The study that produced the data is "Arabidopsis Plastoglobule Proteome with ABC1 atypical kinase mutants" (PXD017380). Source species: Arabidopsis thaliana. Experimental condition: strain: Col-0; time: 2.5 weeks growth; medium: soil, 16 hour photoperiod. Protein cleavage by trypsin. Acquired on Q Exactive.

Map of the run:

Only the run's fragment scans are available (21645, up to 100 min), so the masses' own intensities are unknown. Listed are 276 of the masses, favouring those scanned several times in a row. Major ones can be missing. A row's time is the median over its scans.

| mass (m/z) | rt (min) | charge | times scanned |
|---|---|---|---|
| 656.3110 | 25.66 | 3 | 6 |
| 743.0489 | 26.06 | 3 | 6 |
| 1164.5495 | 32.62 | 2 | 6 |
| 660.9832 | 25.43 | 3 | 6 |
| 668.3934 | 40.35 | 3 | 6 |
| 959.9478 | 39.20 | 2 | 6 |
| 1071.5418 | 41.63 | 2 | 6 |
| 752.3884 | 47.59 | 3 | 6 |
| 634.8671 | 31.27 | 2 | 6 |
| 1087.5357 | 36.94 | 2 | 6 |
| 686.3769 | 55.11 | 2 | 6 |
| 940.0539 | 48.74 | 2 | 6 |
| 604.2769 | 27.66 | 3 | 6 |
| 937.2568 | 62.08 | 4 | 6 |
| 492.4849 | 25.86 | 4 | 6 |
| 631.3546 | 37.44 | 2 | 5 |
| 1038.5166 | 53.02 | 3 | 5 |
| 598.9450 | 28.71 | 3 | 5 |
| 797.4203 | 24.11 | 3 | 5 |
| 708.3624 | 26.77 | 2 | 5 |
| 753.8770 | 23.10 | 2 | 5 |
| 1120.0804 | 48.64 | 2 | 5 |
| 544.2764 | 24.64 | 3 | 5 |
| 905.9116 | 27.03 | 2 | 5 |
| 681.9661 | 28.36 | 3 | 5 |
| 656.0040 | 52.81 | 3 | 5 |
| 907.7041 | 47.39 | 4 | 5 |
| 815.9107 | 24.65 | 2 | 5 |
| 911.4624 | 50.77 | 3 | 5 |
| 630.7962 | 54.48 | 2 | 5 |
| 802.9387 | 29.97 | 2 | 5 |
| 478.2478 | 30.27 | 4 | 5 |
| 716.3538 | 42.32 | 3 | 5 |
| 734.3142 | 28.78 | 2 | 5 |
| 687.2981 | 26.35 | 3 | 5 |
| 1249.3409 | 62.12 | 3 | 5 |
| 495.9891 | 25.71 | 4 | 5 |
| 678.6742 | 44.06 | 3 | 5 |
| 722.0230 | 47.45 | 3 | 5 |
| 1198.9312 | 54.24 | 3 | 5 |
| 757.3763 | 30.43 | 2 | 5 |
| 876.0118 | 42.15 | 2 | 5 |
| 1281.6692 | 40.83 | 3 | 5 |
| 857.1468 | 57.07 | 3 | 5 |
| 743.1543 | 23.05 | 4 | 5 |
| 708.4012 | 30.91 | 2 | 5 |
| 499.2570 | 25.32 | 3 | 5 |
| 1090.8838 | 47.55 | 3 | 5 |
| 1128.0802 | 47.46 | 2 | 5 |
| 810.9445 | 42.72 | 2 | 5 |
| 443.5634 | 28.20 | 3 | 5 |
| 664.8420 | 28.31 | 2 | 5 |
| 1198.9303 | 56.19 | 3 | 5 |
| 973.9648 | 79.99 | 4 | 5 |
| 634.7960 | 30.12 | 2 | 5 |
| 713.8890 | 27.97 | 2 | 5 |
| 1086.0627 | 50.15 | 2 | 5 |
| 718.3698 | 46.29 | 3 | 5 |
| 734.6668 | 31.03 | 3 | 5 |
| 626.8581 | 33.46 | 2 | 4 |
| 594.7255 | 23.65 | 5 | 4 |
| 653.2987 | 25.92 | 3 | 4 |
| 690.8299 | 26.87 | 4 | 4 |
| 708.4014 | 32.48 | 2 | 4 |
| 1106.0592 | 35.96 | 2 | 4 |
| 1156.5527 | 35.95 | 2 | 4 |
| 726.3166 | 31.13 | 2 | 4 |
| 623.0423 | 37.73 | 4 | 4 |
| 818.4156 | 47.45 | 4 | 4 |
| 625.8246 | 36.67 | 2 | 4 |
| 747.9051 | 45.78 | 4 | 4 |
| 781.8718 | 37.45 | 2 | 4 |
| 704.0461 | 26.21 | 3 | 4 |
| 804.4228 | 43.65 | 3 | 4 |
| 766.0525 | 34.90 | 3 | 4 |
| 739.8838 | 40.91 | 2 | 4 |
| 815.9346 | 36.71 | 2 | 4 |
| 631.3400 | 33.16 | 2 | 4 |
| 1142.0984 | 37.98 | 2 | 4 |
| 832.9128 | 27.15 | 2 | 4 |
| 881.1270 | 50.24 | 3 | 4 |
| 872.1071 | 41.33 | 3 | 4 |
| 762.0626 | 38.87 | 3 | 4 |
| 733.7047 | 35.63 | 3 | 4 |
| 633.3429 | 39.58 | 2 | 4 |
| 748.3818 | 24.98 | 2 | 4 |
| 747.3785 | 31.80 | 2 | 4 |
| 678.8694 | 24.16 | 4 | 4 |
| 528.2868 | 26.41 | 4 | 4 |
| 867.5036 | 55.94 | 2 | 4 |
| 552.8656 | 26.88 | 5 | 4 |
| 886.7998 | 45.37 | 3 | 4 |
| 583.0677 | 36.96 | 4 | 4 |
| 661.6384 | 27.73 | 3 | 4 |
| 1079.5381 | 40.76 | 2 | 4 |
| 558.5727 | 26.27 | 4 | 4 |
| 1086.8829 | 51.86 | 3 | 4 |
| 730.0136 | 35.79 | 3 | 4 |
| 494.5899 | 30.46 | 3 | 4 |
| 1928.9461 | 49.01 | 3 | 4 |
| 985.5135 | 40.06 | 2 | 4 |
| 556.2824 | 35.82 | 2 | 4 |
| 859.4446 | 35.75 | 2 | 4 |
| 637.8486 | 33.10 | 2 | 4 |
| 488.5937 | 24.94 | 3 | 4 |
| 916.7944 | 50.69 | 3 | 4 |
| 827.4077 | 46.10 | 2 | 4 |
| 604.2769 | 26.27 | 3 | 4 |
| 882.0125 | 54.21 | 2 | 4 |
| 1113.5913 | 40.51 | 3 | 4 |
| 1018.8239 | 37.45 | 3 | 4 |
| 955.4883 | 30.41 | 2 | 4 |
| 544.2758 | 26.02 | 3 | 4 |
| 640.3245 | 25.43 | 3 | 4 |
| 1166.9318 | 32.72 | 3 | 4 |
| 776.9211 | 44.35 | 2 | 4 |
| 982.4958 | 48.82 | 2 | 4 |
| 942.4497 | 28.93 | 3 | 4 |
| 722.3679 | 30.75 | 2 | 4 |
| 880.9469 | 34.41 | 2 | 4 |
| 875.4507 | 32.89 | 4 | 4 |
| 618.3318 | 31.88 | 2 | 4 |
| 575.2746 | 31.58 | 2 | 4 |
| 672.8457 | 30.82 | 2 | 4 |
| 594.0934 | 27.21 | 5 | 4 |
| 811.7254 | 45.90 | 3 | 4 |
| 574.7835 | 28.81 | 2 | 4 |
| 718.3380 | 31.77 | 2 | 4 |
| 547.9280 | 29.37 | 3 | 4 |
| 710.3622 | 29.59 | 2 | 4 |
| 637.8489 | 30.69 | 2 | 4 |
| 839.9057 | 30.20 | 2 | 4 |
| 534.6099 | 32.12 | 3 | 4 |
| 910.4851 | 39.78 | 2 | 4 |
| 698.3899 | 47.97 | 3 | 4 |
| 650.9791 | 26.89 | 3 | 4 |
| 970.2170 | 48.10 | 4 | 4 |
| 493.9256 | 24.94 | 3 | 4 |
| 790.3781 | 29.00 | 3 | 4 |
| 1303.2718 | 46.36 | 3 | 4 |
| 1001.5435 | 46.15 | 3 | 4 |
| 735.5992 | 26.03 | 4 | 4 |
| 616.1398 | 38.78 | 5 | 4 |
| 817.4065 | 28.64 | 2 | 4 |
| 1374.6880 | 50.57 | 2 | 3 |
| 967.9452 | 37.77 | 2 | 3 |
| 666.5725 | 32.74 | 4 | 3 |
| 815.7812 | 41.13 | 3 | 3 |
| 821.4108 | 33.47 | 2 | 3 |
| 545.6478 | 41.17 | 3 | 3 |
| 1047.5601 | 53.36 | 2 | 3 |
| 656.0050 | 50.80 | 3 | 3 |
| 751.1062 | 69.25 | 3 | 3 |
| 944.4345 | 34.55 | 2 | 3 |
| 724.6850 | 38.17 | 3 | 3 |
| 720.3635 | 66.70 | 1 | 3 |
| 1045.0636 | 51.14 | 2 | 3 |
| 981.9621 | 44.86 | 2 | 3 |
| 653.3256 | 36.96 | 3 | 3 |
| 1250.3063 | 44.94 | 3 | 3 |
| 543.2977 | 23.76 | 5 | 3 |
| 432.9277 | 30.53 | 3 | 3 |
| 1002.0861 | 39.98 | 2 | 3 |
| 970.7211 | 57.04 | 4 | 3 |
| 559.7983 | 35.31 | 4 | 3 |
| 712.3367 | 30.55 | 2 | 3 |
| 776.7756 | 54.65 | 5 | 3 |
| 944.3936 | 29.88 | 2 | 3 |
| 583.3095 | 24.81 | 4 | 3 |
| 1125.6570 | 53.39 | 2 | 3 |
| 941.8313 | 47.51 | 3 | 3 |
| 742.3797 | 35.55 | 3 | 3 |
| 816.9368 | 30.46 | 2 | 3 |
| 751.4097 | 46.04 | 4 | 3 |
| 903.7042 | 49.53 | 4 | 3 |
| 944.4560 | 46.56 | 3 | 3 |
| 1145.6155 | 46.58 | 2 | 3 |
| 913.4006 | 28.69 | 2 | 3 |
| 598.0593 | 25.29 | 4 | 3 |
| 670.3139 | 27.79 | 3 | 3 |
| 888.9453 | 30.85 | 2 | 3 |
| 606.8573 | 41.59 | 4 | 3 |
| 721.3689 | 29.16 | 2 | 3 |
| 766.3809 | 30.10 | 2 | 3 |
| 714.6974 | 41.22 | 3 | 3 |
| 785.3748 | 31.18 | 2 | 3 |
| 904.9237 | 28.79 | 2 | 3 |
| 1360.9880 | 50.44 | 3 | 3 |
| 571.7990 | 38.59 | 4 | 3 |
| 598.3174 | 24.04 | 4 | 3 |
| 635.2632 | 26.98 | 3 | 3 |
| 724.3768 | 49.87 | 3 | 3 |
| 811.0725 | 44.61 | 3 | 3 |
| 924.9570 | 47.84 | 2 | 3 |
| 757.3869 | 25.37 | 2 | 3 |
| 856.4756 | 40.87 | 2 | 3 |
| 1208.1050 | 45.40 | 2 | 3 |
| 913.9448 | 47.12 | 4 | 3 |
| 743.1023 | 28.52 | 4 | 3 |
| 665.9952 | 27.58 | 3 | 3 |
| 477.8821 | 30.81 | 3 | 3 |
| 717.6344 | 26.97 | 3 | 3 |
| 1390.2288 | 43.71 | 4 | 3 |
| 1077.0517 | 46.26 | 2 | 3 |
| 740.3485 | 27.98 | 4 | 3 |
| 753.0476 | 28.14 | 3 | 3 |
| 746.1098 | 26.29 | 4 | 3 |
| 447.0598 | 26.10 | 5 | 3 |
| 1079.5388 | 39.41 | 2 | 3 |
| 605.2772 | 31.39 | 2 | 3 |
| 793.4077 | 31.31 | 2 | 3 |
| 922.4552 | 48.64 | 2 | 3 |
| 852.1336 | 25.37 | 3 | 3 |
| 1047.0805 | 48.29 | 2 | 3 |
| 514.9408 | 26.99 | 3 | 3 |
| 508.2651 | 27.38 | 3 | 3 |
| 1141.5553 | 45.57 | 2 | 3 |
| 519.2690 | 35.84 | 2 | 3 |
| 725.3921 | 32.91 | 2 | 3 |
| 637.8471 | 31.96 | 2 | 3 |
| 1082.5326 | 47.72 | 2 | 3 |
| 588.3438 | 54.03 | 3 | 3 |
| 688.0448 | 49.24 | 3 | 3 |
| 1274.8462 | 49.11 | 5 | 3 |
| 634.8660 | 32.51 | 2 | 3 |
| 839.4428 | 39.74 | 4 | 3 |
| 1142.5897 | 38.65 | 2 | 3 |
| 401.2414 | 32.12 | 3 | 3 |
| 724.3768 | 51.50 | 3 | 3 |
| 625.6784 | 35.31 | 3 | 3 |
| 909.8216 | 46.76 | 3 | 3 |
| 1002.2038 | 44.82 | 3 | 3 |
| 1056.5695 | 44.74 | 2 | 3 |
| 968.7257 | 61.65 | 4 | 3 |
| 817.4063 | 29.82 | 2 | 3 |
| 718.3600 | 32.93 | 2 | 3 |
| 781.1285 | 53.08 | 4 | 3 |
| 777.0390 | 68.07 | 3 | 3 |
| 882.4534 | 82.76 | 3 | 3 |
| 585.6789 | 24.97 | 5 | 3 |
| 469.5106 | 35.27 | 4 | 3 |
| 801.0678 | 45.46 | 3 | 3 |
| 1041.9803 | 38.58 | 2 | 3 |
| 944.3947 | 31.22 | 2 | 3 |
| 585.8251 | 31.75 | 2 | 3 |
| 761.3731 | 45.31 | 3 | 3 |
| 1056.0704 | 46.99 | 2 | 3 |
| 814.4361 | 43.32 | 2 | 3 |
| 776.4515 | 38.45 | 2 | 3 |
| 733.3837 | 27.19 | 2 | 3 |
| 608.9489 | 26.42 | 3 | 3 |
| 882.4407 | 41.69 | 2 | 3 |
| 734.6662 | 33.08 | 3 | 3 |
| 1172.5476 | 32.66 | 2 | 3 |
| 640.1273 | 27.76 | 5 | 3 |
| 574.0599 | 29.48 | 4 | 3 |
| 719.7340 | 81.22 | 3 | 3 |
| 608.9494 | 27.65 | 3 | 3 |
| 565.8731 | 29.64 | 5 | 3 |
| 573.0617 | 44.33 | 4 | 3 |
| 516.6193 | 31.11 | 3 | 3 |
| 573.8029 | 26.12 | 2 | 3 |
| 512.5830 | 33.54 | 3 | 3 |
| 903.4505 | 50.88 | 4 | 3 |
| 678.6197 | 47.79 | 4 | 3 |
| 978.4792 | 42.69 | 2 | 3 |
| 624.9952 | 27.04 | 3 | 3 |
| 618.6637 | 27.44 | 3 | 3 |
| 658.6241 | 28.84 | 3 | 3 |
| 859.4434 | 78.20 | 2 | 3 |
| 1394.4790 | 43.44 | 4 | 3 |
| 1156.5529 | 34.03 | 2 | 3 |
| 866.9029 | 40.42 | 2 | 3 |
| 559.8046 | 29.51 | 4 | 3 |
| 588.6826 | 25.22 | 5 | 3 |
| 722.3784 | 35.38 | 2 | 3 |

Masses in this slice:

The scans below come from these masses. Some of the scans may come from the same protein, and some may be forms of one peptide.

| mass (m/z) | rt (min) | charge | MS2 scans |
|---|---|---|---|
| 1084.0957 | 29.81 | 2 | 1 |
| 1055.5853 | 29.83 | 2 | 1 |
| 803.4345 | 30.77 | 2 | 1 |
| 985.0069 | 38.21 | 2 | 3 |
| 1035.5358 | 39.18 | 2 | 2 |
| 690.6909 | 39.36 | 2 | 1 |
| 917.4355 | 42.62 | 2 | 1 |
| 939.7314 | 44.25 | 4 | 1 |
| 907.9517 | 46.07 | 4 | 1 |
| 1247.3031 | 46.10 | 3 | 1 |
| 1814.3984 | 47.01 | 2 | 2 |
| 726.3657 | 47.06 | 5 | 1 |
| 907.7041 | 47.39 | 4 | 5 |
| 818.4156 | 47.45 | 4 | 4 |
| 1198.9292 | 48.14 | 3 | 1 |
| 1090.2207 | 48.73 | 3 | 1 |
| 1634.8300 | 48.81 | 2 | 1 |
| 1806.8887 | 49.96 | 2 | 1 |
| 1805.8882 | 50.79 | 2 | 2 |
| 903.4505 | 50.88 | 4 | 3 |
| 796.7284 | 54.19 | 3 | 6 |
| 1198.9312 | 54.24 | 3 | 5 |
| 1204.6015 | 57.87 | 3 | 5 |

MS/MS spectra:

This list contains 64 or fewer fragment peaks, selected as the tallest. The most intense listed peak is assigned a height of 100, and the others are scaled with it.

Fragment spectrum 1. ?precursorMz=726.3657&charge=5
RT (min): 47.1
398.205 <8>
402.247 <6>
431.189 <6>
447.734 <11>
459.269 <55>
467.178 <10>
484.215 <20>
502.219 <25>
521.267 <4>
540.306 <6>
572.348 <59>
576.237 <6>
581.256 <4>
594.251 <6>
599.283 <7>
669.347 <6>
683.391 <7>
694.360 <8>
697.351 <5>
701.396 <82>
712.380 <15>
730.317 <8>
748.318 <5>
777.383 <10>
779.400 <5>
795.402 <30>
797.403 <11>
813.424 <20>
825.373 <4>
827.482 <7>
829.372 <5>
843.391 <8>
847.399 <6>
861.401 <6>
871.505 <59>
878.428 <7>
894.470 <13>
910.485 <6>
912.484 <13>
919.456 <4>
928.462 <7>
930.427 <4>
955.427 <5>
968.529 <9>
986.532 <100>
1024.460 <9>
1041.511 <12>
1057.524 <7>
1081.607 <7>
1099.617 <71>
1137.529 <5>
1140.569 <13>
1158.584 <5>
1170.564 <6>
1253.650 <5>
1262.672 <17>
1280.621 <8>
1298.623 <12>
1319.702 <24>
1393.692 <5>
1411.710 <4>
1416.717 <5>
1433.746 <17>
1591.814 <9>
ID: QSQSAPLTVEEQIM(ox)TIYTGTNGYLDGLEIGQVR (98%)
Annotation: y3 = 402.247, b4 = 431.189, y4 = 459.269, b5-H2O = 484.215, b5 = 502.219, internal-PLTVE = 540.306, y5 = 572.348, b6 = 599.283, internal-PLTVEE = 669.347, y6-H2O = 683.391, b7-H2O = 694.360, y6 = 701.396, b8-H2O = 795.402, b8 = 813.424, y8 = 871.505, b9-H2O = 894.470, b9 = 912.484, y17-H2O²⁺ = 919.456, y17²⁺ = 928.462, y9-H2O = 968.529, y9 = 986.532, b10 = 1041.511, y10-H2O = 1081.607, y10 = 1099.617, b11 = 1170.564, y11 = 1262.672, b12-H2O = 1280.621, b12 = 1298.623, y12 = 1319.702, b13-H2O = 1393.692, b13 = 1411.710, y13-NH3 = 1416.717, y13 = 1433.746, y15 = 1591.814

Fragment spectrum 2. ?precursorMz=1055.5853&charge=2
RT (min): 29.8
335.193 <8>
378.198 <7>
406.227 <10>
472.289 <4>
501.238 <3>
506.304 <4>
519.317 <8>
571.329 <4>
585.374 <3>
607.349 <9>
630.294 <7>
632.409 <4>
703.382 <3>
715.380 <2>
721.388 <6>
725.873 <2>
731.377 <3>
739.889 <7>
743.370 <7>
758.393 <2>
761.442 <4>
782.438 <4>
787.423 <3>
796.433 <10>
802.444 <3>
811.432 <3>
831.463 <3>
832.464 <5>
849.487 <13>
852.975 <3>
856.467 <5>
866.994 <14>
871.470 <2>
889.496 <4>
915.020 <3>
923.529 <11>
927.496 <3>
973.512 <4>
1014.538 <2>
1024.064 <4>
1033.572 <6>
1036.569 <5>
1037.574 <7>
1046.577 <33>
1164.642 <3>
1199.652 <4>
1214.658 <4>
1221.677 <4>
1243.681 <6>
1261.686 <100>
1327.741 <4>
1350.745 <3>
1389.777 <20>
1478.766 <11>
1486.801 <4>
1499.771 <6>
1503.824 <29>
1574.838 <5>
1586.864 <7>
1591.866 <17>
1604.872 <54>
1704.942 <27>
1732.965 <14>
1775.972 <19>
ID: TYLKTNKPQFQEIIASTK (99%)
Annotation: y3 = 335.193, b3 = 378.198, y4 = 406.227, internal-KTNK = 472.289, b4 = 506.304, y5 = 519.317, b5 = 607.349, internal-PQFQE = 630.294, y6 = 632.409, b6-H2O = 703.382, b6 = 721.388, b12-NH3²⁺ = 731.377, b12²⁺ = 739.889, y7 = 761.442, b13-H2O²⁺ = 787.423, b13²⁺ = 796.433, b7-H2O = 831.463, b7-NH3 = 832.464, b7 = 849.487, b14²⁺ = 852.975, y15²⁺ = 866.994, y8 = 889.496, y16-NH3²⁺ = 915.020, y16²⁺ = 923.529, b17-H2O²⁺ = 973.512, y9 = 1036.569, prec-H2O²⁺ = 1046.577, y10 = 1164.642, b10 = 1221.677, y11-H2O = 1243.681, y11 = 1261.686, y12 = 1389.777, b12 = 1478.766, y13-NH3 = 1486.801, y13 = 1503.824, b13-NH3 = 1574.838, y14-H2O = 1586.864, b13 = 1591.866, y14 = 1604.872, b14 = 1704.942, y15 = 1732.965, b15 = 1775.972

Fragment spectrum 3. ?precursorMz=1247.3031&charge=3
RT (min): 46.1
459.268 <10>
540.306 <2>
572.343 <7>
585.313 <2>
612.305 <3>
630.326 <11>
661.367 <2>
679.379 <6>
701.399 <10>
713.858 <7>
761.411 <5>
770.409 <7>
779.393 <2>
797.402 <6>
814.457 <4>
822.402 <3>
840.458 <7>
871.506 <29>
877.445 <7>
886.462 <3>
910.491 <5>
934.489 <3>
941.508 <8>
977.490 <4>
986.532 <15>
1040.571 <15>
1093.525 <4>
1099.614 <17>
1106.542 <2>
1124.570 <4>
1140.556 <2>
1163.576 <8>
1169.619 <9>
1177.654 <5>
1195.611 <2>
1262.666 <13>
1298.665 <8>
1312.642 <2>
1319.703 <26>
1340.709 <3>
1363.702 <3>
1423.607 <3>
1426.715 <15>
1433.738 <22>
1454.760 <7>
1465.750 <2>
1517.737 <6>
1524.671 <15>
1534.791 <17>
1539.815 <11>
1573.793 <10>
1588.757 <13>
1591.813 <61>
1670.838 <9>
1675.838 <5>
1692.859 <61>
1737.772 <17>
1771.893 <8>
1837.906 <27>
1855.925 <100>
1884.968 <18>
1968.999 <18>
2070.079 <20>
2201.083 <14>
Against scan 1, the neutral mass is about 112.10 Da heavier. Shared peaks include scan 1's y6, y8, y9, y10, y11, y12, y13 and y15.
ID: KQSQSAPLTVEEQIMTIYTGTNGYLDGLEIGQVR (99%)
Annotation: y4 = 459.268, internal-PLTVE = 540.306, y5 = 572.343, b11²⁺ = 585.313, b6-H2O = 612.305, b6 = 630.326, y6 = 701.399, b13²⁺ = 713.858, b14-H2O²⁺ = 761.411, b14²⁺ = 770.409, b8 = 840.458, y8 = 871.506, b16-H2O²⁺ = 877.445, b16²⁺ = 886.462, b17-NH3²⁺ = 934.489, b9 = 941.508, y9 = 986.532, b10 = 1040.571, y10 = 1099.614, b11 = 1169.619, y11 = 1262.666, b12 = 1298.665, b24-NH3²⁺ = 1312.642, y12 = 1319.703, b13 = 1426.715, y13 = 1433.738, y14-NH3 = 1517.737, y14 = 1534.791, b14 = 1539.815, y15-H2O = 1573.793, y15 = 1591.813, b15 = 1670.838, y16-NH3 = 1675.838, y16 = 1692.859, b16 = 1771.893, y17-H2O = 1837.906, y17 = 1855.925, b17 = 1884.968, y18 = 1968.999, y19 = 2070.079, y20 = 2201.083

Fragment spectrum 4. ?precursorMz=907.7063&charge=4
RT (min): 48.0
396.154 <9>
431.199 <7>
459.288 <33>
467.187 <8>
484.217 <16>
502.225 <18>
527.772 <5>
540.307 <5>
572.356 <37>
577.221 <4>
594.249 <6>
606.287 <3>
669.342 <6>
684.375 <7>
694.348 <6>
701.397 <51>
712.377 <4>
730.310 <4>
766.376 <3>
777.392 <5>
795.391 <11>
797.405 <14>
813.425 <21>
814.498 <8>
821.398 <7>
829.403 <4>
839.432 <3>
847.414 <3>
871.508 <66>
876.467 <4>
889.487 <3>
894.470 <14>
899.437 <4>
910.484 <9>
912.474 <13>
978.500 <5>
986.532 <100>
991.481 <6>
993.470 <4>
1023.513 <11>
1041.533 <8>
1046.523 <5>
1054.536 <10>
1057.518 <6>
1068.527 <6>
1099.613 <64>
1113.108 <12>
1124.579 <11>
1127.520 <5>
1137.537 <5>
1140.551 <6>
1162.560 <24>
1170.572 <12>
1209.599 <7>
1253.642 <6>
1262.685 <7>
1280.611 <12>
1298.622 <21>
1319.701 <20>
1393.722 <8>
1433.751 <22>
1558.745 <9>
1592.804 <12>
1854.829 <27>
The same neutral mass as scan 1, at another charge. Shared peaks include that scan's y5, y6, y8, y9, y10, y11, y12 and y13.
ID: QSQSAPLTVEEQIM(ox)TIYTGTNGYLDGLEIGQVR (98%)
Annotation: b4 = 431.199, b5-H2O = 484.217, b5 = 502.225, internal-PLTVE = 540.307, y5 = 572.356, y6-NH3 = 684.375, b7-H2O = 694.348, y6 = 701.397, b7 = 712.377, b8-H2O = 795.391, b8 = 813.425, y7 = 814.498, y8 = 871.508, b9-H2O = 894.470, b9 = 912.474, y9 = 986.532, b10-H2O = 1023.513, b10 = 1041.533, y10 = 1099.613, b11 = 1170.572, y11 = 1262.685, b12-H2O = 1280.611, b12 = 1298.622, y12 = 1319.701, b13-H2O = 1393.722, y13 = 1433.751, b14 = 1558.745

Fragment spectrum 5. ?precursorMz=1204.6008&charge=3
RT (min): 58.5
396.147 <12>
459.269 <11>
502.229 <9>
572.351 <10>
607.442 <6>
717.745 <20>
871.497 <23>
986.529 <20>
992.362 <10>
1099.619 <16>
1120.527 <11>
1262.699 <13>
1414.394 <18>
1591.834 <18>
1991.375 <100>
Compared with scan 1, the neutral mass is about 16.01 Da lighter. The peaks in common include that scan's b5, y4, y5, y8, y9, y10, y11 and y15.
ID: QSQSAPLTVEEQIMTIYTGTNGYLDGLEIGQVR (90%)
Annotation: y4 = 459.269, b5 = 502.229, y5 = 572.351, y8 = 871.497, y9 = 986.529, y10 = 1099.619, y11 = 1262.699, y15 = 1591.834

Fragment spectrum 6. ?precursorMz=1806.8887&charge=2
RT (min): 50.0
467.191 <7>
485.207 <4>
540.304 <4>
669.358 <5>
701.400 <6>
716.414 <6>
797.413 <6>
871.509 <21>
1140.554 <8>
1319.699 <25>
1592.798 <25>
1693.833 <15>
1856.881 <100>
Against scan 1, the neutral mass is about 15.03 Da lighter. Recurring here: scan 1's y6, y8 and y12.
ID: QSQSAPLTVEEQIMTIYTGTN(deam)GYLDGLEIGQVR (60%); alternatively another sequence or form (40%)
Annotation: b5-NH3 = 485.207, internal-PLTVE = 540.304, y6 = 701.400, y8 = 871.509, y12 = 1319.699, y15 = 1592.798, y16 = 1693.833, y17 = 1856.881

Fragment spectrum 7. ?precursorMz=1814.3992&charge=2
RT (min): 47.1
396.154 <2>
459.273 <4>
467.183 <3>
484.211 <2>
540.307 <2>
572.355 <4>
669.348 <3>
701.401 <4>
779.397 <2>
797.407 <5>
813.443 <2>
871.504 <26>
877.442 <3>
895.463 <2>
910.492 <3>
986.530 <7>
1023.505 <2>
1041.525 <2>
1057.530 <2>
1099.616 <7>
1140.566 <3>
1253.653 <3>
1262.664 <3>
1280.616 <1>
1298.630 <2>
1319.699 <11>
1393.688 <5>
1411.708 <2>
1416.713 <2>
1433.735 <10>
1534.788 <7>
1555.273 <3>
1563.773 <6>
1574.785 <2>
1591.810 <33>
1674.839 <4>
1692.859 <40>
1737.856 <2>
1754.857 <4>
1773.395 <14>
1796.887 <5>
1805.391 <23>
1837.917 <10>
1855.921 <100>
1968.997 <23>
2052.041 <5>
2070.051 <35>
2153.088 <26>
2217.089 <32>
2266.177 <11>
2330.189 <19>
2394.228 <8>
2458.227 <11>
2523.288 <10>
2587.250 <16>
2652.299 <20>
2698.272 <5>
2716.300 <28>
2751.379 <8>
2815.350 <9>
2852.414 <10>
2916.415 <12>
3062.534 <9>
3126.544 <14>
The same neutral mass as scan 1, in a different charge state and at about the same time. Recurring here: scan 1's y6, y8, y9, y10, y11, y12, y13 and y15.
ID: QSQSAPLTVEEQIM(ox)TIYTGTNGYLDGLEIGQVR (99%)
Annotation: y4 = 459.273, b5-H2O = 484.211, internal-PLTVE = 540.307, y5 = 572.355, internal-PLTVEE = 669.348, y6 = 701.401, y8 = 871.504, b9-NH3 = 895.463, y9 = 986.530, b10-H2O = 1023.505, b10 = 1041.525, y10 = 1099.616, y11 = 1262.664, b12-H2O = 1280.616, b12 = 1298.630, y12 = 1319.699, b13-H2O = 1393.688, b13 = 1411.708, y13-NH3 = 1416.713, y13 = 1433.735, y14 = 1534.788, y28-NH3²⁺ = 1555.273, y28²⁺ = 1563.773, y15-NH3 = 1574.785, y15 = 1591.810, y16-H2O = 1674.839, y16 = 1692.859, b16-H2O = 1754.857, prec-H2O²⁺ = 1805.391, y17-H2O = 1837.917, y17 = 1855.921, y18 = 1968.997, y19-H2O = 2052.041, y19 = 2070.051, y20-CH4SO = 2153.088, y20 = 2217.089, y21-CH4SO = 2266.177, y21 = 2330.189, y22-CH4SO = 2394.228, y22 = 2458.227, y23-CH4SO = 2523.288, y23 = 2587.250, y24-H2O = 2698.272, y24 = 2716.300, y25-CH4SO = 2751.379, y25 = 2815.350, y26 = 2916.415, y28 = 3126.544

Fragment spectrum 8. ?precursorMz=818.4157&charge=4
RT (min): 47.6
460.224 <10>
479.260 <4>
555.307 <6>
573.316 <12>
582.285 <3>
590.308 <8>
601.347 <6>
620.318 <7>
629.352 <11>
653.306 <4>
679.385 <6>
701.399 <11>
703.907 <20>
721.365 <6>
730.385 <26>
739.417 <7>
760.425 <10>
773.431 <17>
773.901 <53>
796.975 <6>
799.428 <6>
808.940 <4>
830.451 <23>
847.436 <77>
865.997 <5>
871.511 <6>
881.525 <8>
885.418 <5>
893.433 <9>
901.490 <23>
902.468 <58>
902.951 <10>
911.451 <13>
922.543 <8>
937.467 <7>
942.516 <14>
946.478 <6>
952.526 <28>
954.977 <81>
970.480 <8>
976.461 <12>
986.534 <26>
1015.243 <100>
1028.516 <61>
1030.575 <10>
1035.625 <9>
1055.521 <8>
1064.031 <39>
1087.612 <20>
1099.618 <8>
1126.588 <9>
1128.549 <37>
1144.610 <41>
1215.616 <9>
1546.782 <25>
ID: LELAQFAELEAFSQFSSDLDKATQNQLAR (99%)
Annotation: b5 = 555.307, y5 = 601.347, y11²⁺ = 629.352, y13-H2O²⁺ = 721.365, y13²⁺ = 730.385, b7 = 773.431, y14²⁺ = 773.901, y7 = 830.451, y15²⁺ = 847.436, y8 = 901.490, b8 = 902.468, y16-NH3²⁺ = 902.951, y16²⁺ = 911.451, y17-NH3²⁺ = 946.478, y17²⁺ = 954.977, y18²⁺ = 1028.516, y19-NH3²⁺ = 1055.521, y19²⁺ = 1064.031, b10-H2O = 1126.588, y20²⁺ = 1128.549, b10 = 1144.610, b11 = 1215.616, y14 = 1546.782

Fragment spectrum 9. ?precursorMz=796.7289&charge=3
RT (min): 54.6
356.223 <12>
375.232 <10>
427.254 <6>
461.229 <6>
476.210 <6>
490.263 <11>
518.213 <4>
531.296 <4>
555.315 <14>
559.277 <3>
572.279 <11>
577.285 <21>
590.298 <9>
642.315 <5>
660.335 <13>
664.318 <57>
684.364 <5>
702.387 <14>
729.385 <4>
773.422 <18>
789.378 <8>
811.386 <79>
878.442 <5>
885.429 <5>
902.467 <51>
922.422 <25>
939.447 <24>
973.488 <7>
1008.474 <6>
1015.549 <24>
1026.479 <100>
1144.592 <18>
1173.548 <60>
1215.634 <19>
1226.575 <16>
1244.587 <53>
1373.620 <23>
Compared with scan 8, this peptide measures about 882.47 Da lighter. The peaks in common include that scan's b5, b7, b8, b10 and b11. Moved by the same mass: that scan's y14 to 664.318 (y6 here).
ID: LELAQFAELEAFSQFSSDLDK (99%)
Annotation: b3 = 356.223, b4 = 427.254, b5 = 555.315, y5-H2O = 559.277, y5 = 577.285, y6 = 664.318, b6 = 702.387, b7 = 773.422, y7 = 811.386, b8-NH3 = 885.429, b8 = 902.467, y8-NH3 = 922.422, y8 = 939.447, y9-H2O = 1008.474, b9 = 1015.549, y9 = 1026.479, b10 = 1144.592, y10 = 1173.548, b11 = 1215.634, y11-H2O = 1226.575, y11 = 1244.587, y12 = 1373.620

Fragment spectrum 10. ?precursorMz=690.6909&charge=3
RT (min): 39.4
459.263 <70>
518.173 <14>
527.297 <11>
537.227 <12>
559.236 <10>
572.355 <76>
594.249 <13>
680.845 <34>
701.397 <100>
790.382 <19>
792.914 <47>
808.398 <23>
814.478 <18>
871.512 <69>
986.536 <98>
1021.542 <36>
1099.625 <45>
Against scan 5, the neutral mass is about 1541.73 Da lighter. The peaks in common include that scan's y4, y5, y8, y9 and y10.
ID: TIYTGTNGYLDGLEIGQVR (90%)
Annotation: y4 = 459.263, y5 = 572.355, y6 = 701.397, b8-H2O = 790.382, b8 = 808.398, y7 = 814.478, y8 = 871.512, y9 = 986.536, y10 = 1099.625

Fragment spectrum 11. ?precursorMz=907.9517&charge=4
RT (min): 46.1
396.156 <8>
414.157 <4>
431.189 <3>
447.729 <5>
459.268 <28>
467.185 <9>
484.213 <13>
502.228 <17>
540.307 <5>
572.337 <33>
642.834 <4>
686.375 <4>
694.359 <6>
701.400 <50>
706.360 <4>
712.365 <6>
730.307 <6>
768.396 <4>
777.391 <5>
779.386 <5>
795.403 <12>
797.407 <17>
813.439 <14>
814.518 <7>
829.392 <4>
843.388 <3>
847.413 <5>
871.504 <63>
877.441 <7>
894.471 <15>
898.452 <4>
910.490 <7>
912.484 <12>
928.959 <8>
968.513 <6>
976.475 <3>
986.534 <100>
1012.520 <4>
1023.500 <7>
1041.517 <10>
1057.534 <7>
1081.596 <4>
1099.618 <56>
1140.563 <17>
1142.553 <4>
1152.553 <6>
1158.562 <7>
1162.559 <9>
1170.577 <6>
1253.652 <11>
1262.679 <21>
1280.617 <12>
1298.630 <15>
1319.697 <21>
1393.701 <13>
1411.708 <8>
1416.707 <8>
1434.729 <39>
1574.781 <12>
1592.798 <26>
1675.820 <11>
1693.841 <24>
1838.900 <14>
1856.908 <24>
Against scan 4, this peptide measures about 0.98 Da heavier. The peaks in common include scan 4's b11, b12, y6, y8, y9, y10, y11 and y12. Shifted by that mass: scan 4's y13 to 1434.729.
ID: QSQSAPLTVEEQIM(ox)TIYTGTN(deam)GYLDGLEIGQVR (98%)
Annotation: b4-NH3 = 414.157, b4 = 431.189, y4 = 459.268, b5-H2O = 484.213, b5 = 502.228, internal-PLTVE = 540.307, b7-H2O = 694.359, y6 = 701.400, b7 = 712.365, y14²⁺ = 768.396, b8-H2O = 795.403, y16²⁺ = 847.413, y8 = 871.504, b9-H2O = 894.471, b9 = 912.484, y17²⁺ = 928.959, y9-H2O = 968.513, y9 = 986.534, b10-H2O = 1023.500, b10 = 1041.517, y10-H2O = 1081.596, y10 = 1099.618, b11-H2O = 1152.553, b11 = 1170.577, y11 = 1262.679, b12-H2O = 1280.617, b12 = 1298.630, y12 = 1319.697, b13-H2O = 1393.701, b13 = 1411.708, y13-H2O = 1416.707, y13 = 1434.729, y15-H2O = 1574.781, y15 = 1592.798, y16-H2O = 1675.820, y16 = 1693.841, y17-H2O = 1838.900, y17 = 1856.908

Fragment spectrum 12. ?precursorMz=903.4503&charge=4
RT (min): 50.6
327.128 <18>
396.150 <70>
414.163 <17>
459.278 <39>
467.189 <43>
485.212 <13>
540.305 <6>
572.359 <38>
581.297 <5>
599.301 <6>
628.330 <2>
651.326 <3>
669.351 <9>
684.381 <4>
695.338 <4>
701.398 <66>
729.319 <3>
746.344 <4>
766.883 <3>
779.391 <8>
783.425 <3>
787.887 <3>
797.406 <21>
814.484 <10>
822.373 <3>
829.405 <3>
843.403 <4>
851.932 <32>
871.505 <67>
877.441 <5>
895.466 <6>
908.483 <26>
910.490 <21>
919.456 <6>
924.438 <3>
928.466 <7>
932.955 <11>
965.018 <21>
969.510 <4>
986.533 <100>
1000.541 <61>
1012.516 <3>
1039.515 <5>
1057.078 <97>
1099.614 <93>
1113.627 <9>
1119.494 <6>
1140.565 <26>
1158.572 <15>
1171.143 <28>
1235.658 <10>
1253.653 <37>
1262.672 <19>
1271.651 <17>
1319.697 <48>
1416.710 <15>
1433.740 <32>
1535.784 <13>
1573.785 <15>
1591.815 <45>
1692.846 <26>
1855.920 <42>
Relative to scan 7, this peptide measures about 17.01 Da lighter. The peaks in common include that scan's y9, y10, y11, y12, y13, y15, y16 and y17.
ID: (pyro)-QSQSAPLTVEEQIM(ox)TIYTGTNGYLDGLEIGQVR (99%)
Annotation: b3 = 327.128, b4-H2O = 396.150, b4 = 414.163, b5-H2O = 467.189, internal-PLTVE = 540.305, y5 = 572.359, internal-PLTVEE = 669.351, b7 = 695.338, y6 = 701.398, y15-NH3²⁺ = 787.887, y7 = 814.484, y8 = 871.505, b9-H2O = 877.441, b9 = 895.466, y17-H2O²⁺ = 919.456, y17²⁺ = 928.466, y9-NH3 = 969.510, y9 = 986.533, y10 = 1099.614, y11 = 1262.672, y12 = 1319.697, y13-NH3 = 1416.710, y13 = 1433.740, y15-H2O = 1573.785, y15 = 1591.815, y16 = 1692.846, y17 = 1855.920

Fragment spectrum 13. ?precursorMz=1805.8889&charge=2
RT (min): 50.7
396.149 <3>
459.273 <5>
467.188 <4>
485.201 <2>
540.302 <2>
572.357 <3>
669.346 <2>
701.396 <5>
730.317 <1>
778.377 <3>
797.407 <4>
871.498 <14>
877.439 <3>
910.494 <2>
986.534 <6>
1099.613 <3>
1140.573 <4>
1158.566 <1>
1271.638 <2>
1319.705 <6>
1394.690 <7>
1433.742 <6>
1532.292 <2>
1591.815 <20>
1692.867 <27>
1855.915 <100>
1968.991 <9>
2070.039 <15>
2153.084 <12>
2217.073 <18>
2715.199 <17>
The same neutral mass as scan 12, in a different charge state and at about the same time. The peaks in common include that scan's y8, y9, y10, y12, y13, y15, y16 and y17.
ID: (pyro)-QSQSAPLTVEEQIM(ox)TIYTGTNGYLDGLEIGQVR (90%)
Annotation: b4-H2O = 396.149, y4 = 459.273, b5-H2O = 467.188, b5 = 485.201, internal-PLTVE = 540.302, y5 = 572.357, internal-PLTVEE = 669.346, y6 = 701.396, b8-H2O = 778.377, y8 = 871.498, b9-H2O = 877.439, y9 = 986.534, y10 = 1099.613, y12 = 1319.705, b13 = 1394.690, y13 = 1433.742, y15 = 1591.815, y16 = 1692.867, y17 = 1855.915, y18 = 1968.991, y19 = 2070.039, y20-CH4SO = 2153.084, y20 = 2217.073

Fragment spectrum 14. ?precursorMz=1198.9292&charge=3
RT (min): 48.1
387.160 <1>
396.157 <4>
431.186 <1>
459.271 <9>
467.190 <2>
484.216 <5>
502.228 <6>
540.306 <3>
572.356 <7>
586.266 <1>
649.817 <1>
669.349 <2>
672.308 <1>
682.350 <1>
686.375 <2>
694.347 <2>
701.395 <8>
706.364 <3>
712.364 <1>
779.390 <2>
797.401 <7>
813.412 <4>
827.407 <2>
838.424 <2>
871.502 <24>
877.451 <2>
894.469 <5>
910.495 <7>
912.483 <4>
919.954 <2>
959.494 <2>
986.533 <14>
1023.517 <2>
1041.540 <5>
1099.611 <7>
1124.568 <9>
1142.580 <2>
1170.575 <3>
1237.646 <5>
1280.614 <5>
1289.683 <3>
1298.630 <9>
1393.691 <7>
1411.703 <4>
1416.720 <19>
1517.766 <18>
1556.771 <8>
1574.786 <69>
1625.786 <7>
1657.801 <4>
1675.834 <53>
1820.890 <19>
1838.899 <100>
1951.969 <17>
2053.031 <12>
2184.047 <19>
Compared with scan 5, the neutral mass is about 17.01 Da lighter. The peaks in common include scan 5's b5, y4, y5, y8, y9 and y10. Shifted by that mass: that scan's y15 to 1574.786.
ID: QSQSAPLTVEEQIMTIYTGTN(-nh3)GYLDGLEIGQVR (70%); alternatively another sequence or form (30%)
Annotation: b4 = 431.186, y4 = 459.271, b5-H2O = 484.216, b5 = 502.228, internal-PLTVE = 540.306, y5 = 572.356, internal-PLTVEE = 669.349, b7-H2O = 694.347, y6 = 701.395, b7 = 712.364, y15-NH3²⁺ = 779.390, b8 = 813.412, y16²⁺ = 838.424, y8 = 871.502, b9-H2O = 894.469, b9 = 912.483, y17²⁺ = 919.954, y9 = 986.533, b10-H2O = 1023.517, b10 = 1041.540, y10 = 1099.611, a11 = 1142.580, b11 = 1170.575, b12-H2O = 1280.614, b12 = 1298.630, b13-H2O = 1393.691, b13 = 1411.703, y13 = 1416.720, y14 = 1517.766, y15-H2O = 1556.771, y15 = 1574.786, b15-H2O = 1625.786, y16-H2O = 1657.801, y16 = 1675.834, y17-H2O = 1820.890, y17 = 1838.899, y18 = 1951.969, y19 = 2053.031, y20 = 2184.047

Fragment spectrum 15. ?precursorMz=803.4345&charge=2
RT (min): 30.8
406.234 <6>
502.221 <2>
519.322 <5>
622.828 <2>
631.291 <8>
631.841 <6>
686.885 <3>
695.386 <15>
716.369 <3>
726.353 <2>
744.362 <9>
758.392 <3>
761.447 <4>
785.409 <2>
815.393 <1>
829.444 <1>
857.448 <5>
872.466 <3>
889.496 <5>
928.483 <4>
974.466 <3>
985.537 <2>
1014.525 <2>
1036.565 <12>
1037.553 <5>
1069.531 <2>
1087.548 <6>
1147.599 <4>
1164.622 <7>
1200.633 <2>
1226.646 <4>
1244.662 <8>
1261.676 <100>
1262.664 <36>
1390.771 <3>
Relative to scan 2, this peptide measures about 504.30 Da lighter. The peaks in common include that scan's y4, y5, y7, y8, y9, y10 and y11. Moved by the same mass: scan 2's b12 to 974.466 (b8 here), b13 to 1087.548 (b9 here), b14 to 1200.633 (b10 here).
ID: TN(deam)KPQFQEIIASTK (70%); alternatively TNKPQ(deam)FQEIIASTK (10%); alternatively TNKPQFQ(deam)EIIASTK (5%)
Annotation (top candidate): y4 = 406.234, y5 = 519.322, y11-NH3²⁺ = 622.828, y12-NH3²⁺ = 686.885, y12²⁺ = 695.386, y7 = 761.447, y8-NH3 = 872.466, y8 = 889.496, b8 = 974.466, y9 = 1036.565, b9-H2O = 1069.531, b9 = 1087.548, y10-NH3 = 1147.599, y10 = 1164.622, b10 = 1200.633, y11-NH3 = 1244.662, y11 = 1261.676

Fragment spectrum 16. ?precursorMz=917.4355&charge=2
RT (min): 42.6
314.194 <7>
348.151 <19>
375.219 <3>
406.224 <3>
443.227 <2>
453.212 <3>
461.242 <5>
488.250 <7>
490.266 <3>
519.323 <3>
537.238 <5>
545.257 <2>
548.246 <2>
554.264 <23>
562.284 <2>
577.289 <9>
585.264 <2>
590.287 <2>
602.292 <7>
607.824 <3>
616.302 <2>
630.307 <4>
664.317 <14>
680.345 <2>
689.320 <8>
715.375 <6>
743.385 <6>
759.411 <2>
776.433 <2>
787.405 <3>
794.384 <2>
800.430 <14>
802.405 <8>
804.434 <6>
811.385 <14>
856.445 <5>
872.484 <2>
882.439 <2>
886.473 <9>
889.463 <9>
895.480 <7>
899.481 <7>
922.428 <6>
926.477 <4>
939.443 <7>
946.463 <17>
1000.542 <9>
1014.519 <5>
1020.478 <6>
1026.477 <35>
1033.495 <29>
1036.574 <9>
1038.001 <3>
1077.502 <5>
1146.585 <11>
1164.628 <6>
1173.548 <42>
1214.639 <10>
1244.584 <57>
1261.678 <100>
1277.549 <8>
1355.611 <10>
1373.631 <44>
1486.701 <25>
Relative to scan 9, the neutral mass is about 554.31 Da lighter. Shared peaks include that scan's y5, y6, y7, y8, y9, y10, y11 and y12. Shifted by that mass: that scan's b8 to 348.151 (b3 here), b9 to 461.242 (b4 here), b10 to 590.287 (b5 here).
ID: FAELEAFSQFSSDLDK (99%)
Annotation: b3 = 348.151, y3 = 375.219, b4-H2O = 443.227, b4 = 461.242, y5 = 577.289, b5 = 590.287, y6 = 664.317, y7 = 811.385, y8-NH3 = 922.428, y8 = 939.443, y9 = 1026.477, y10 = 1173.548, y11 = 1244.584, y12-H2O = 1355.611, y12 = 1373.631, y13 = 1486.701

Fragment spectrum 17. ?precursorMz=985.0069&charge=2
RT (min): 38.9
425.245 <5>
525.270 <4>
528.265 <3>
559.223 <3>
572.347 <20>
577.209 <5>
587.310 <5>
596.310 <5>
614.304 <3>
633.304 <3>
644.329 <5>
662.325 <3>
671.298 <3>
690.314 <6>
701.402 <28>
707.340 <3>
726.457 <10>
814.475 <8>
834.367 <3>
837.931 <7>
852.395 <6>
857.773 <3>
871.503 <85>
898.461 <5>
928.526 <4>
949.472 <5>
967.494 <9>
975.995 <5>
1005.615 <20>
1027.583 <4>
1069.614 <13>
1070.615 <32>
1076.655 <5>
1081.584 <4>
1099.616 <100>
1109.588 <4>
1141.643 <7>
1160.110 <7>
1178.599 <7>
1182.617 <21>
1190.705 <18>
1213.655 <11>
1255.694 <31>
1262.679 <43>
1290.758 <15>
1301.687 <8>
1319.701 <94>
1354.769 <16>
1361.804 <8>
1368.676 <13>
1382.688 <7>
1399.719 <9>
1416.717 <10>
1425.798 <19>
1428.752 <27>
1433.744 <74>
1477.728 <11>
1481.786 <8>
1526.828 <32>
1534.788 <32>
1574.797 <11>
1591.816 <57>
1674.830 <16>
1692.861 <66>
Relative to scan 10, this peptide measures about 101.05 Da lighter. The peaks in common include that scan's y6, y7, y8 and y10. Shifted by that mass: scan 10's b8 to 707.340 (b7 here).
ID: IYTGTNGYLDGLEIGQVR (99%)
Annotation: b7-NH3 = 690.314, y6 = 701.402, b7 = 707.340, y7 = 814.475, y16-H2O²⁺ = 837.931, b8-H2O = 852.395, y8 = 871.503, prec-H2O²⁺ = 975.995, y10 = 1099.616, y11 = 1262.679, y12-H2O = 1301.687, y12 = 1319.701, y13-NH3 = 1416.717, y13 = 1433.744, y14 = 1534.788, y15-NH3 = 1574.797, y15 = 1591.816, y16 = 1692.861

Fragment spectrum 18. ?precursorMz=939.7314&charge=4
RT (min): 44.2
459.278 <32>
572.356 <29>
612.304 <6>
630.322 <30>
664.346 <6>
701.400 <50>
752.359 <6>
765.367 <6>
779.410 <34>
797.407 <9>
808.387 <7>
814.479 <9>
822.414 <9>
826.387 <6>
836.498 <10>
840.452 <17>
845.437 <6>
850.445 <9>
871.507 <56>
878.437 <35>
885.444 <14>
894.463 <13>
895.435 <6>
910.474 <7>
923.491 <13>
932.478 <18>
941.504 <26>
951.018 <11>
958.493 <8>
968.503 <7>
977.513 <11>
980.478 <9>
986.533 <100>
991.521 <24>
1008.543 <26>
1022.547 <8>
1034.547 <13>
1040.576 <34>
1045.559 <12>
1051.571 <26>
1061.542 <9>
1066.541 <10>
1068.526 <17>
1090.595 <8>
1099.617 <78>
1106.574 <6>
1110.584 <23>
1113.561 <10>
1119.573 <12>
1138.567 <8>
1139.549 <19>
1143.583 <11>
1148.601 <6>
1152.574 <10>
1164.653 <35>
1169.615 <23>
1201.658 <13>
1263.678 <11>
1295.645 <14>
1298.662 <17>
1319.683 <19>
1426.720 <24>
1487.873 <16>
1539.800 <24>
Compared with scan 3, the neutral mass is about 16.01 Da heavier. Shared peaks include scan 3's b13, b14, y5, y6, y8, y9, y10 and y12. Shifted by that mass, divided by the ion's charge: scan 3's b16²⁺ to 894.463.
ID: KQSQSAPLTVEEQIM(ox)TIYTGTNGYLDGLEIGQVR (90%)
Annotation: y5 = 572.356, b6-H2O = 612.304, b6 = 630.322, y6 = 701.400, y7 = 814.479, b8 = 840.452, y8 = 871.507, b16-H2O²⁺ = 885.444, b16²⁺ = 894.463, b9-H2O = 923.491, b9 = 941.504, y9-H2O = 968.503, y9 = 986.533, b10-H2O = 1022.547, b10 = 1040.576, y10 = 1099.617, b11-NH3 = 1152.574, b11 = 1169.615, b12 = 1298.662, y12 = 1319.683, b13 = 1426.720, b14 = 1539.800

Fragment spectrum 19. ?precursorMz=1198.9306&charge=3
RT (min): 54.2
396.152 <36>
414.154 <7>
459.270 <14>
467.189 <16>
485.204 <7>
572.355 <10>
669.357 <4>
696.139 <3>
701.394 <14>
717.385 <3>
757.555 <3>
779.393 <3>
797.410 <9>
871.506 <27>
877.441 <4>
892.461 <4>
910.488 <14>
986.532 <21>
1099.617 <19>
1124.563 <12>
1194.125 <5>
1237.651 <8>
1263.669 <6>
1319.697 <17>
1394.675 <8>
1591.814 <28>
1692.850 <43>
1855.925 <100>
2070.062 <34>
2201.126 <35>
Compared with scan 13, this peptide measures about 15.99 Da lighter. Shared peaks include that scan's y8, y9, y10, y12, y15, y16, y17 and y19. Shifted by that mass: that scan's y20 to 2201.126.
ID: (pyro)-QSQSAPLTVEEQIMTIYTGTNGYLDGLEIGQVR (90%)
Annotation: b4-H2O = 396.152, y4 = 459.270, b5-H2O = 467.189, b5 = 485.204, y5 = 572.355, y6 = 701.394, y13²⁺ = 717.385, y8 = 871.506, b9-H2O = 877.441, y9 = 986.532, y10 = 1099.617, y12 = 1319.697, b13 = 1394.675, y15 = 1591.814, y16 = 1692.850, y17 = 1855.925, y19 = 2070.062, y20 = 2201.126

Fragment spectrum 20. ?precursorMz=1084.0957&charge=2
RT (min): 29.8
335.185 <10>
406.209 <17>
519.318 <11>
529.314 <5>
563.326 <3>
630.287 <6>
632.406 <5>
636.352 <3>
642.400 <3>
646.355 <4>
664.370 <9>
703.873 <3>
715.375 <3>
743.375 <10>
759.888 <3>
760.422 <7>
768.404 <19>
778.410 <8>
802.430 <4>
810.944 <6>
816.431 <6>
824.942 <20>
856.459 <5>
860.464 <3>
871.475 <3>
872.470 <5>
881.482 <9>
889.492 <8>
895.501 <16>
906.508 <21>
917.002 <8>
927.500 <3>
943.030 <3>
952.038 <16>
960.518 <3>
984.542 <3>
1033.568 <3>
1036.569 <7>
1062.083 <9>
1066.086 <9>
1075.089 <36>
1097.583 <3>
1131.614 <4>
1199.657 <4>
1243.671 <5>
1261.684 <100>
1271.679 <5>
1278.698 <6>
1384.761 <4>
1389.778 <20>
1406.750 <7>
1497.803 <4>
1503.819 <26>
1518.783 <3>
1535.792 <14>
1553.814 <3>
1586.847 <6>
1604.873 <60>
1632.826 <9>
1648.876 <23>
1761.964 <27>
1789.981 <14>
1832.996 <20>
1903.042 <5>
Compared with scan 2, this peptide measures about 57.02 Da heavier. The peaks in common include scan 2's y5, y6, y8, y9, y11, y12, y13 and y14. Shifted by that mass: scan 2's b4 to 563.326, b5 to 664.370, b6 to 778.410, b7 to 906.508, b10 to 1278.698.
ID: TYLK(cam)TNKPQFQEIIASTK (90%)
Annotation: y5 = 519.318, internal-K(cam)TNK = 529.314, b4 = 563.326, internal-PQFQE = 630.287, y6 = 632.406, b5-H2O = 646.355, b5 = 664.370, b11²⁺ = 703.873, internal-PQFQEI = 743.375, b12-NH3²⁺ = 759.888, b12²⁺ = 768.404, b6 = 778.410, b13-NH3²⁺ = 816.431, b13²⁺ = 824.942, y8-NH3 = 872.470, b14²⁺ = 881.482, y8 = 889.492, y15²⁺ = 895.501, b7 = 906.508, b15²⁺ = 917.002, y16-H2O²⁺ = 943.030, y16²⁺ = 952.038, b16²⁺ = 960.518, y17²⁺ = 1033.568, y9 = 1036.569, prec-H2O²⁺ = 1075.089, b9 = 1131.614, y11-H2O = 1243.671, y11 = 1261.684, b10 = 1278.698, y12 = 1389.778, b11 = 1406.750, y13 = 1503.819, b12 = 1535.792, y14-H2O = 1586.847, y14 = 1604.873, b13 = 1648.876, b14 = 1761.964, y15 = 1789.981, b15 = 1832.996

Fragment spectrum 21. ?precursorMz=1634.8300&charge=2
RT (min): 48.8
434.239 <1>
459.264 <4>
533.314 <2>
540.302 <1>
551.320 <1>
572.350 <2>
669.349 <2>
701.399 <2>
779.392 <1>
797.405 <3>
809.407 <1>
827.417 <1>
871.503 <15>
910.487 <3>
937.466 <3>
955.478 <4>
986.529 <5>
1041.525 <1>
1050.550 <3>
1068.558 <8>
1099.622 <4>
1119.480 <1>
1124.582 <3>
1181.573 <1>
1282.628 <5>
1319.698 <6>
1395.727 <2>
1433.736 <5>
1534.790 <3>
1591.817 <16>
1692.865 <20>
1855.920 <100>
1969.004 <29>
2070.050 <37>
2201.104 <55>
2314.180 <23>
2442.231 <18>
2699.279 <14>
Compared with scan 5, the neutral mass is about 343.14 Da lighter. Recurring here: scan 5's y4, y5, y8, y9, y10 and y15.
ID: SAPLTVEEQIMTIYTGTNGYLDGLEIGQVR (99%)
Annotation: y4 = 459.264, internal-PLTVE = 540.302, b6-H2O = 551.320, y5 = 572.350, internal-PLTVEE = 669.349, y6 = 701.399, b8-H2O = 809.407, b8 = 827.417, y8 = 871.503, b9-H2O = 937.466, b9 = 955.478, y9 = 986.529, b10-H2O = 1050.550, b10 = 1068.558, y10 = 1099.622, b11-H2O = 1181.573, b12-H2O = 1282.628, y12 = 1319.698, b13-H2O = 1395.727, y13 = 1433.736, y14 = 1534.790, y15 = 1591.817, y16 = 1692.865, y17 = 1855.920, y18 = 1969.004, y19 = 2070.050, y20 = 2201.104, y21 = 2314.180, y22 = 2442.231

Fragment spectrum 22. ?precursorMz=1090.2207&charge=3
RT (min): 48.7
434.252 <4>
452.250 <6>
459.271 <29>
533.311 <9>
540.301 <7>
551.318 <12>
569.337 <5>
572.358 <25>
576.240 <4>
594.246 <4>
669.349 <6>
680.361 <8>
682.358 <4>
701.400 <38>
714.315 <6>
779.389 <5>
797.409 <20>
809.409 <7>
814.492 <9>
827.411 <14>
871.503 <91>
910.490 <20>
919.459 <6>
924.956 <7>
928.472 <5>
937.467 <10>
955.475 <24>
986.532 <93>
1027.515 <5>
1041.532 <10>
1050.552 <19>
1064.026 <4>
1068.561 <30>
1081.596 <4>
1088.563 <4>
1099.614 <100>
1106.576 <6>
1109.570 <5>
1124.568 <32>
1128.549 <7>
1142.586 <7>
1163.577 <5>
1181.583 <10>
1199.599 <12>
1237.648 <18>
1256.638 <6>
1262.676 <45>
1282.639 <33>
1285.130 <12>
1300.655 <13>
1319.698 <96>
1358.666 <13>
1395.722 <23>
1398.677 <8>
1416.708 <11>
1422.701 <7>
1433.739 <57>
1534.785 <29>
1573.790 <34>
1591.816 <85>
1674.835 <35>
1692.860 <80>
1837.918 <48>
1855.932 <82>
The same neutral mass as scan 21, in a different charge state and at about the same time. The peaks in common include scan 21's y9, y10, y12, y13, y14, y15, y16 and y17.
ID: SAPLTVEEQIMTIYTGTNGYLDGLEIGQVR (99%)
Annotation: b5-H2O = 452.250, y4 = 459.271, internal-PLTVE = 540.301, b6-H2O = 551.318, b6 = 569.337, y5 = 572.358, internal-PLTVEE = 669.349, b7-H2O = 680.361, y6 = 701.400, b8-H2O = 809.409, y7 = 814.492, b8 = 827.411, y8 = 871.503, y17-H2O²⁺ = 919.459, y17²⁺ = 928.472, b9-H2O = 937.467, b9 = 955.475, y9 = 986.532, b10-H2O = 1050.552, b10 = 1068.561, y10-H2O = 1081.596, y10 = 1099.614, b11-H2O = 1181.583, b11 = 1199.599, y11 = 1262.676, b12-H2O = 1282.639, b12 = 1300.655, y12 = 1319.698, b13-H2O = 1395.722, y13-NH3 = 1416.708, y13 = 1433.739, y14 = 1534.785, y15-H2O = 1573.790, y15 = 1591.816, y16-H2O = 1674.835, y16 = 1692.860, y17-H2O = 1837.918, y17 = 1855.932

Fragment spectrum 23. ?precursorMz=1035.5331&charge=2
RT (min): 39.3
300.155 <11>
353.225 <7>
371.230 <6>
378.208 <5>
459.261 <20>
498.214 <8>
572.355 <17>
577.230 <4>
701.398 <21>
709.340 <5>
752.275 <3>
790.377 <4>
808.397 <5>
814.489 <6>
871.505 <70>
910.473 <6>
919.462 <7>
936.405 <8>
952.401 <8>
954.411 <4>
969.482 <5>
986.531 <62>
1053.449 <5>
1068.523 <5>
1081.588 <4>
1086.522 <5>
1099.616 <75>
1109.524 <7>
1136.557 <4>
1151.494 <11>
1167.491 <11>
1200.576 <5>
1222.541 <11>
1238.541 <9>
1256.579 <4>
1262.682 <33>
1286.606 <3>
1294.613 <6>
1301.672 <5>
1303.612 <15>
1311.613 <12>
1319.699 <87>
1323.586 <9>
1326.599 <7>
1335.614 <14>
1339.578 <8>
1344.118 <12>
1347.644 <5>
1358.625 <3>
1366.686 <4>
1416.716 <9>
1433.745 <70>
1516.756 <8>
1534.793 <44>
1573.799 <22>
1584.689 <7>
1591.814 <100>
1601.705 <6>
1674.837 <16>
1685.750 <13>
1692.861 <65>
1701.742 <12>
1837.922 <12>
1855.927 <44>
Same neutral mass as scan 10, at another charge and at about the same time. Recurring here: that scan's y5, y6, y7, y8, y9 and y10.
ID: TIYTGTNGYLDGLEIGQVR (99%)
Annotation: internal-GLE = 300.155, b3 = 378.208, y5 = 572.355, y6 = 701.398, b8-H2O = 790.377, y7 = 814.489, y8 = 871.505, y17-H2O²⁺ = 919.462, y9 = 986.531, y10 = 1099.616, b12 = 1256.579, y11 = 1262.682, y12 = 1319.699, y13-NH3 = 1416.716, y13 = 1433.745, y14 = 1534.793, y15-H2O = 1573.799, y15 = 1591.814, y16 = 1692.861, y17-H2O = 1837.922, y17 = 1855.927

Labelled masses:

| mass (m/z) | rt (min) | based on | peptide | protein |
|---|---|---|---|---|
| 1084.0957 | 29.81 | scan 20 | TYLK(cam)TNKPQFQEIIASTK | atpA |
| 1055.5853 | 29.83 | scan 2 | TYLKTNKPQFQEIIASTK | atpA |
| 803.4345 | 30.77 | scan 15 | TN(deam)KPQFQEIIASTK (site uncertain) | atpA |
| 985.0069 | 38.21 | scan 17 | IYTGTNGYLDGLEIGQVR | atpA |
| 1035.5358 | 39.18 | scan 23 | TIYTGTNGYLDGLEIGQVR | atpA |
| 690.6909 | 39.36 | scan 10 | TIYTGTNGYLDGLEIGQVR | atpA |
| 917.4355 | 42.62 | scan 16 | FAELEAFSQFSSDLDK | atpA |
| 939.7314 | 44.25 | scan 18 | KQSQSAPLTVEEQIM(ox)TIYTGTNGYLDGLEIGQVR | atpA |
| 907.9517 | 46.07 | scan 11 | QSQSAPLTVEEQIM(ox)TIYTGTN(deam)GYLDGLEIGQVR | atpA |
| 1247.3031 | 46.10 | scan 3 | KQSQSAPLTVEEQIMTIYTGTNGYLDGLEIGQVR | atpA |
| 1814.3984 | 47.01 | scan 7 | QSQSAPLTVEEQIM(ox)TIYTGTNGYLDGLEIGQVR | atpA |
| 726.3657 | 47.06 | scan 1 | QSQSAPLTVEEQIM(ox)TIYTGTNGYLDGLEIGQVR | atpA |
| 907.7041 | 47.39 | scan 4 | QSQSAPLTVEEQIM(ox)TIYTGTNGYLDGLEIGQVR | atpA |
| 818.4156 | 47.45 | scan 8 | LELAQFAELEAFSQFSSDLDKATQNQLAR | atpA |
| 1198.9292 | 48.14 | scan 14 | QSQSAPLTVEEQIMTIYTGTN(-nh3)GYLDGLEIGQVR (uncertain) | atpA, if the peptide is right |
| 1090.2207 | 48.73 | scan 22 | SAPLTVEEQIMTIYTGTNGYLDGLEIGQVR | atpA |
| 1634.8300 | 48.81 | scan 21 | SAPLTVEEQIMTIYTGTNGYLDGLEIGQVR | atpA |
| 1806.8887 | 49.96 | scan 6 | QSQSAPLTVEEQIMTIYTGTN(deam)GYLDGLEIGQVR (uncertain) | atpA, if the peptide is right |
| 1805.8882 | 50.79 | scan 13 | (pyro)-QSQSAPLTVEEQIM(ox)TIYTGTNGYLDGLEIGQVR | atpA |
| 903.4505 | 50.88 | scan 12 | (pyro)-QSQSAPLTVEEQIM(ox)TIYTGTNGYLDGLEIGQVR | atpA |
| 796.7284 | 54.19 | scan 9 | LELAQFAELEAFSQFSSDLDK | atpA |
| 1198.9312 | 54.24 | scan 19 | (pyro)-QSQSAPLTVEEQIMTIYTGTNGYLDGLEIGQVR | atpA |
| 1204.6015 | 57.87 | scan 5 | QSQSAPLTVEEQIMTIYTGTNGYLDGLEIGQVR | atpA |

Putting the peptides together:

- Scans 1, 2, 3, 4, 5, 7, 8, 9, 10, 11, 12, 13, 15, 16, 17, 18, 19, 20, 21, 22 and 23: 10 peptides of ATP synthase subunit alpha, chloroplastic (atpA, P56757). These scans cover residues 385-413, 422-455 and 463-480 of its 507 residues. Scans 6 and 14 may belong here too.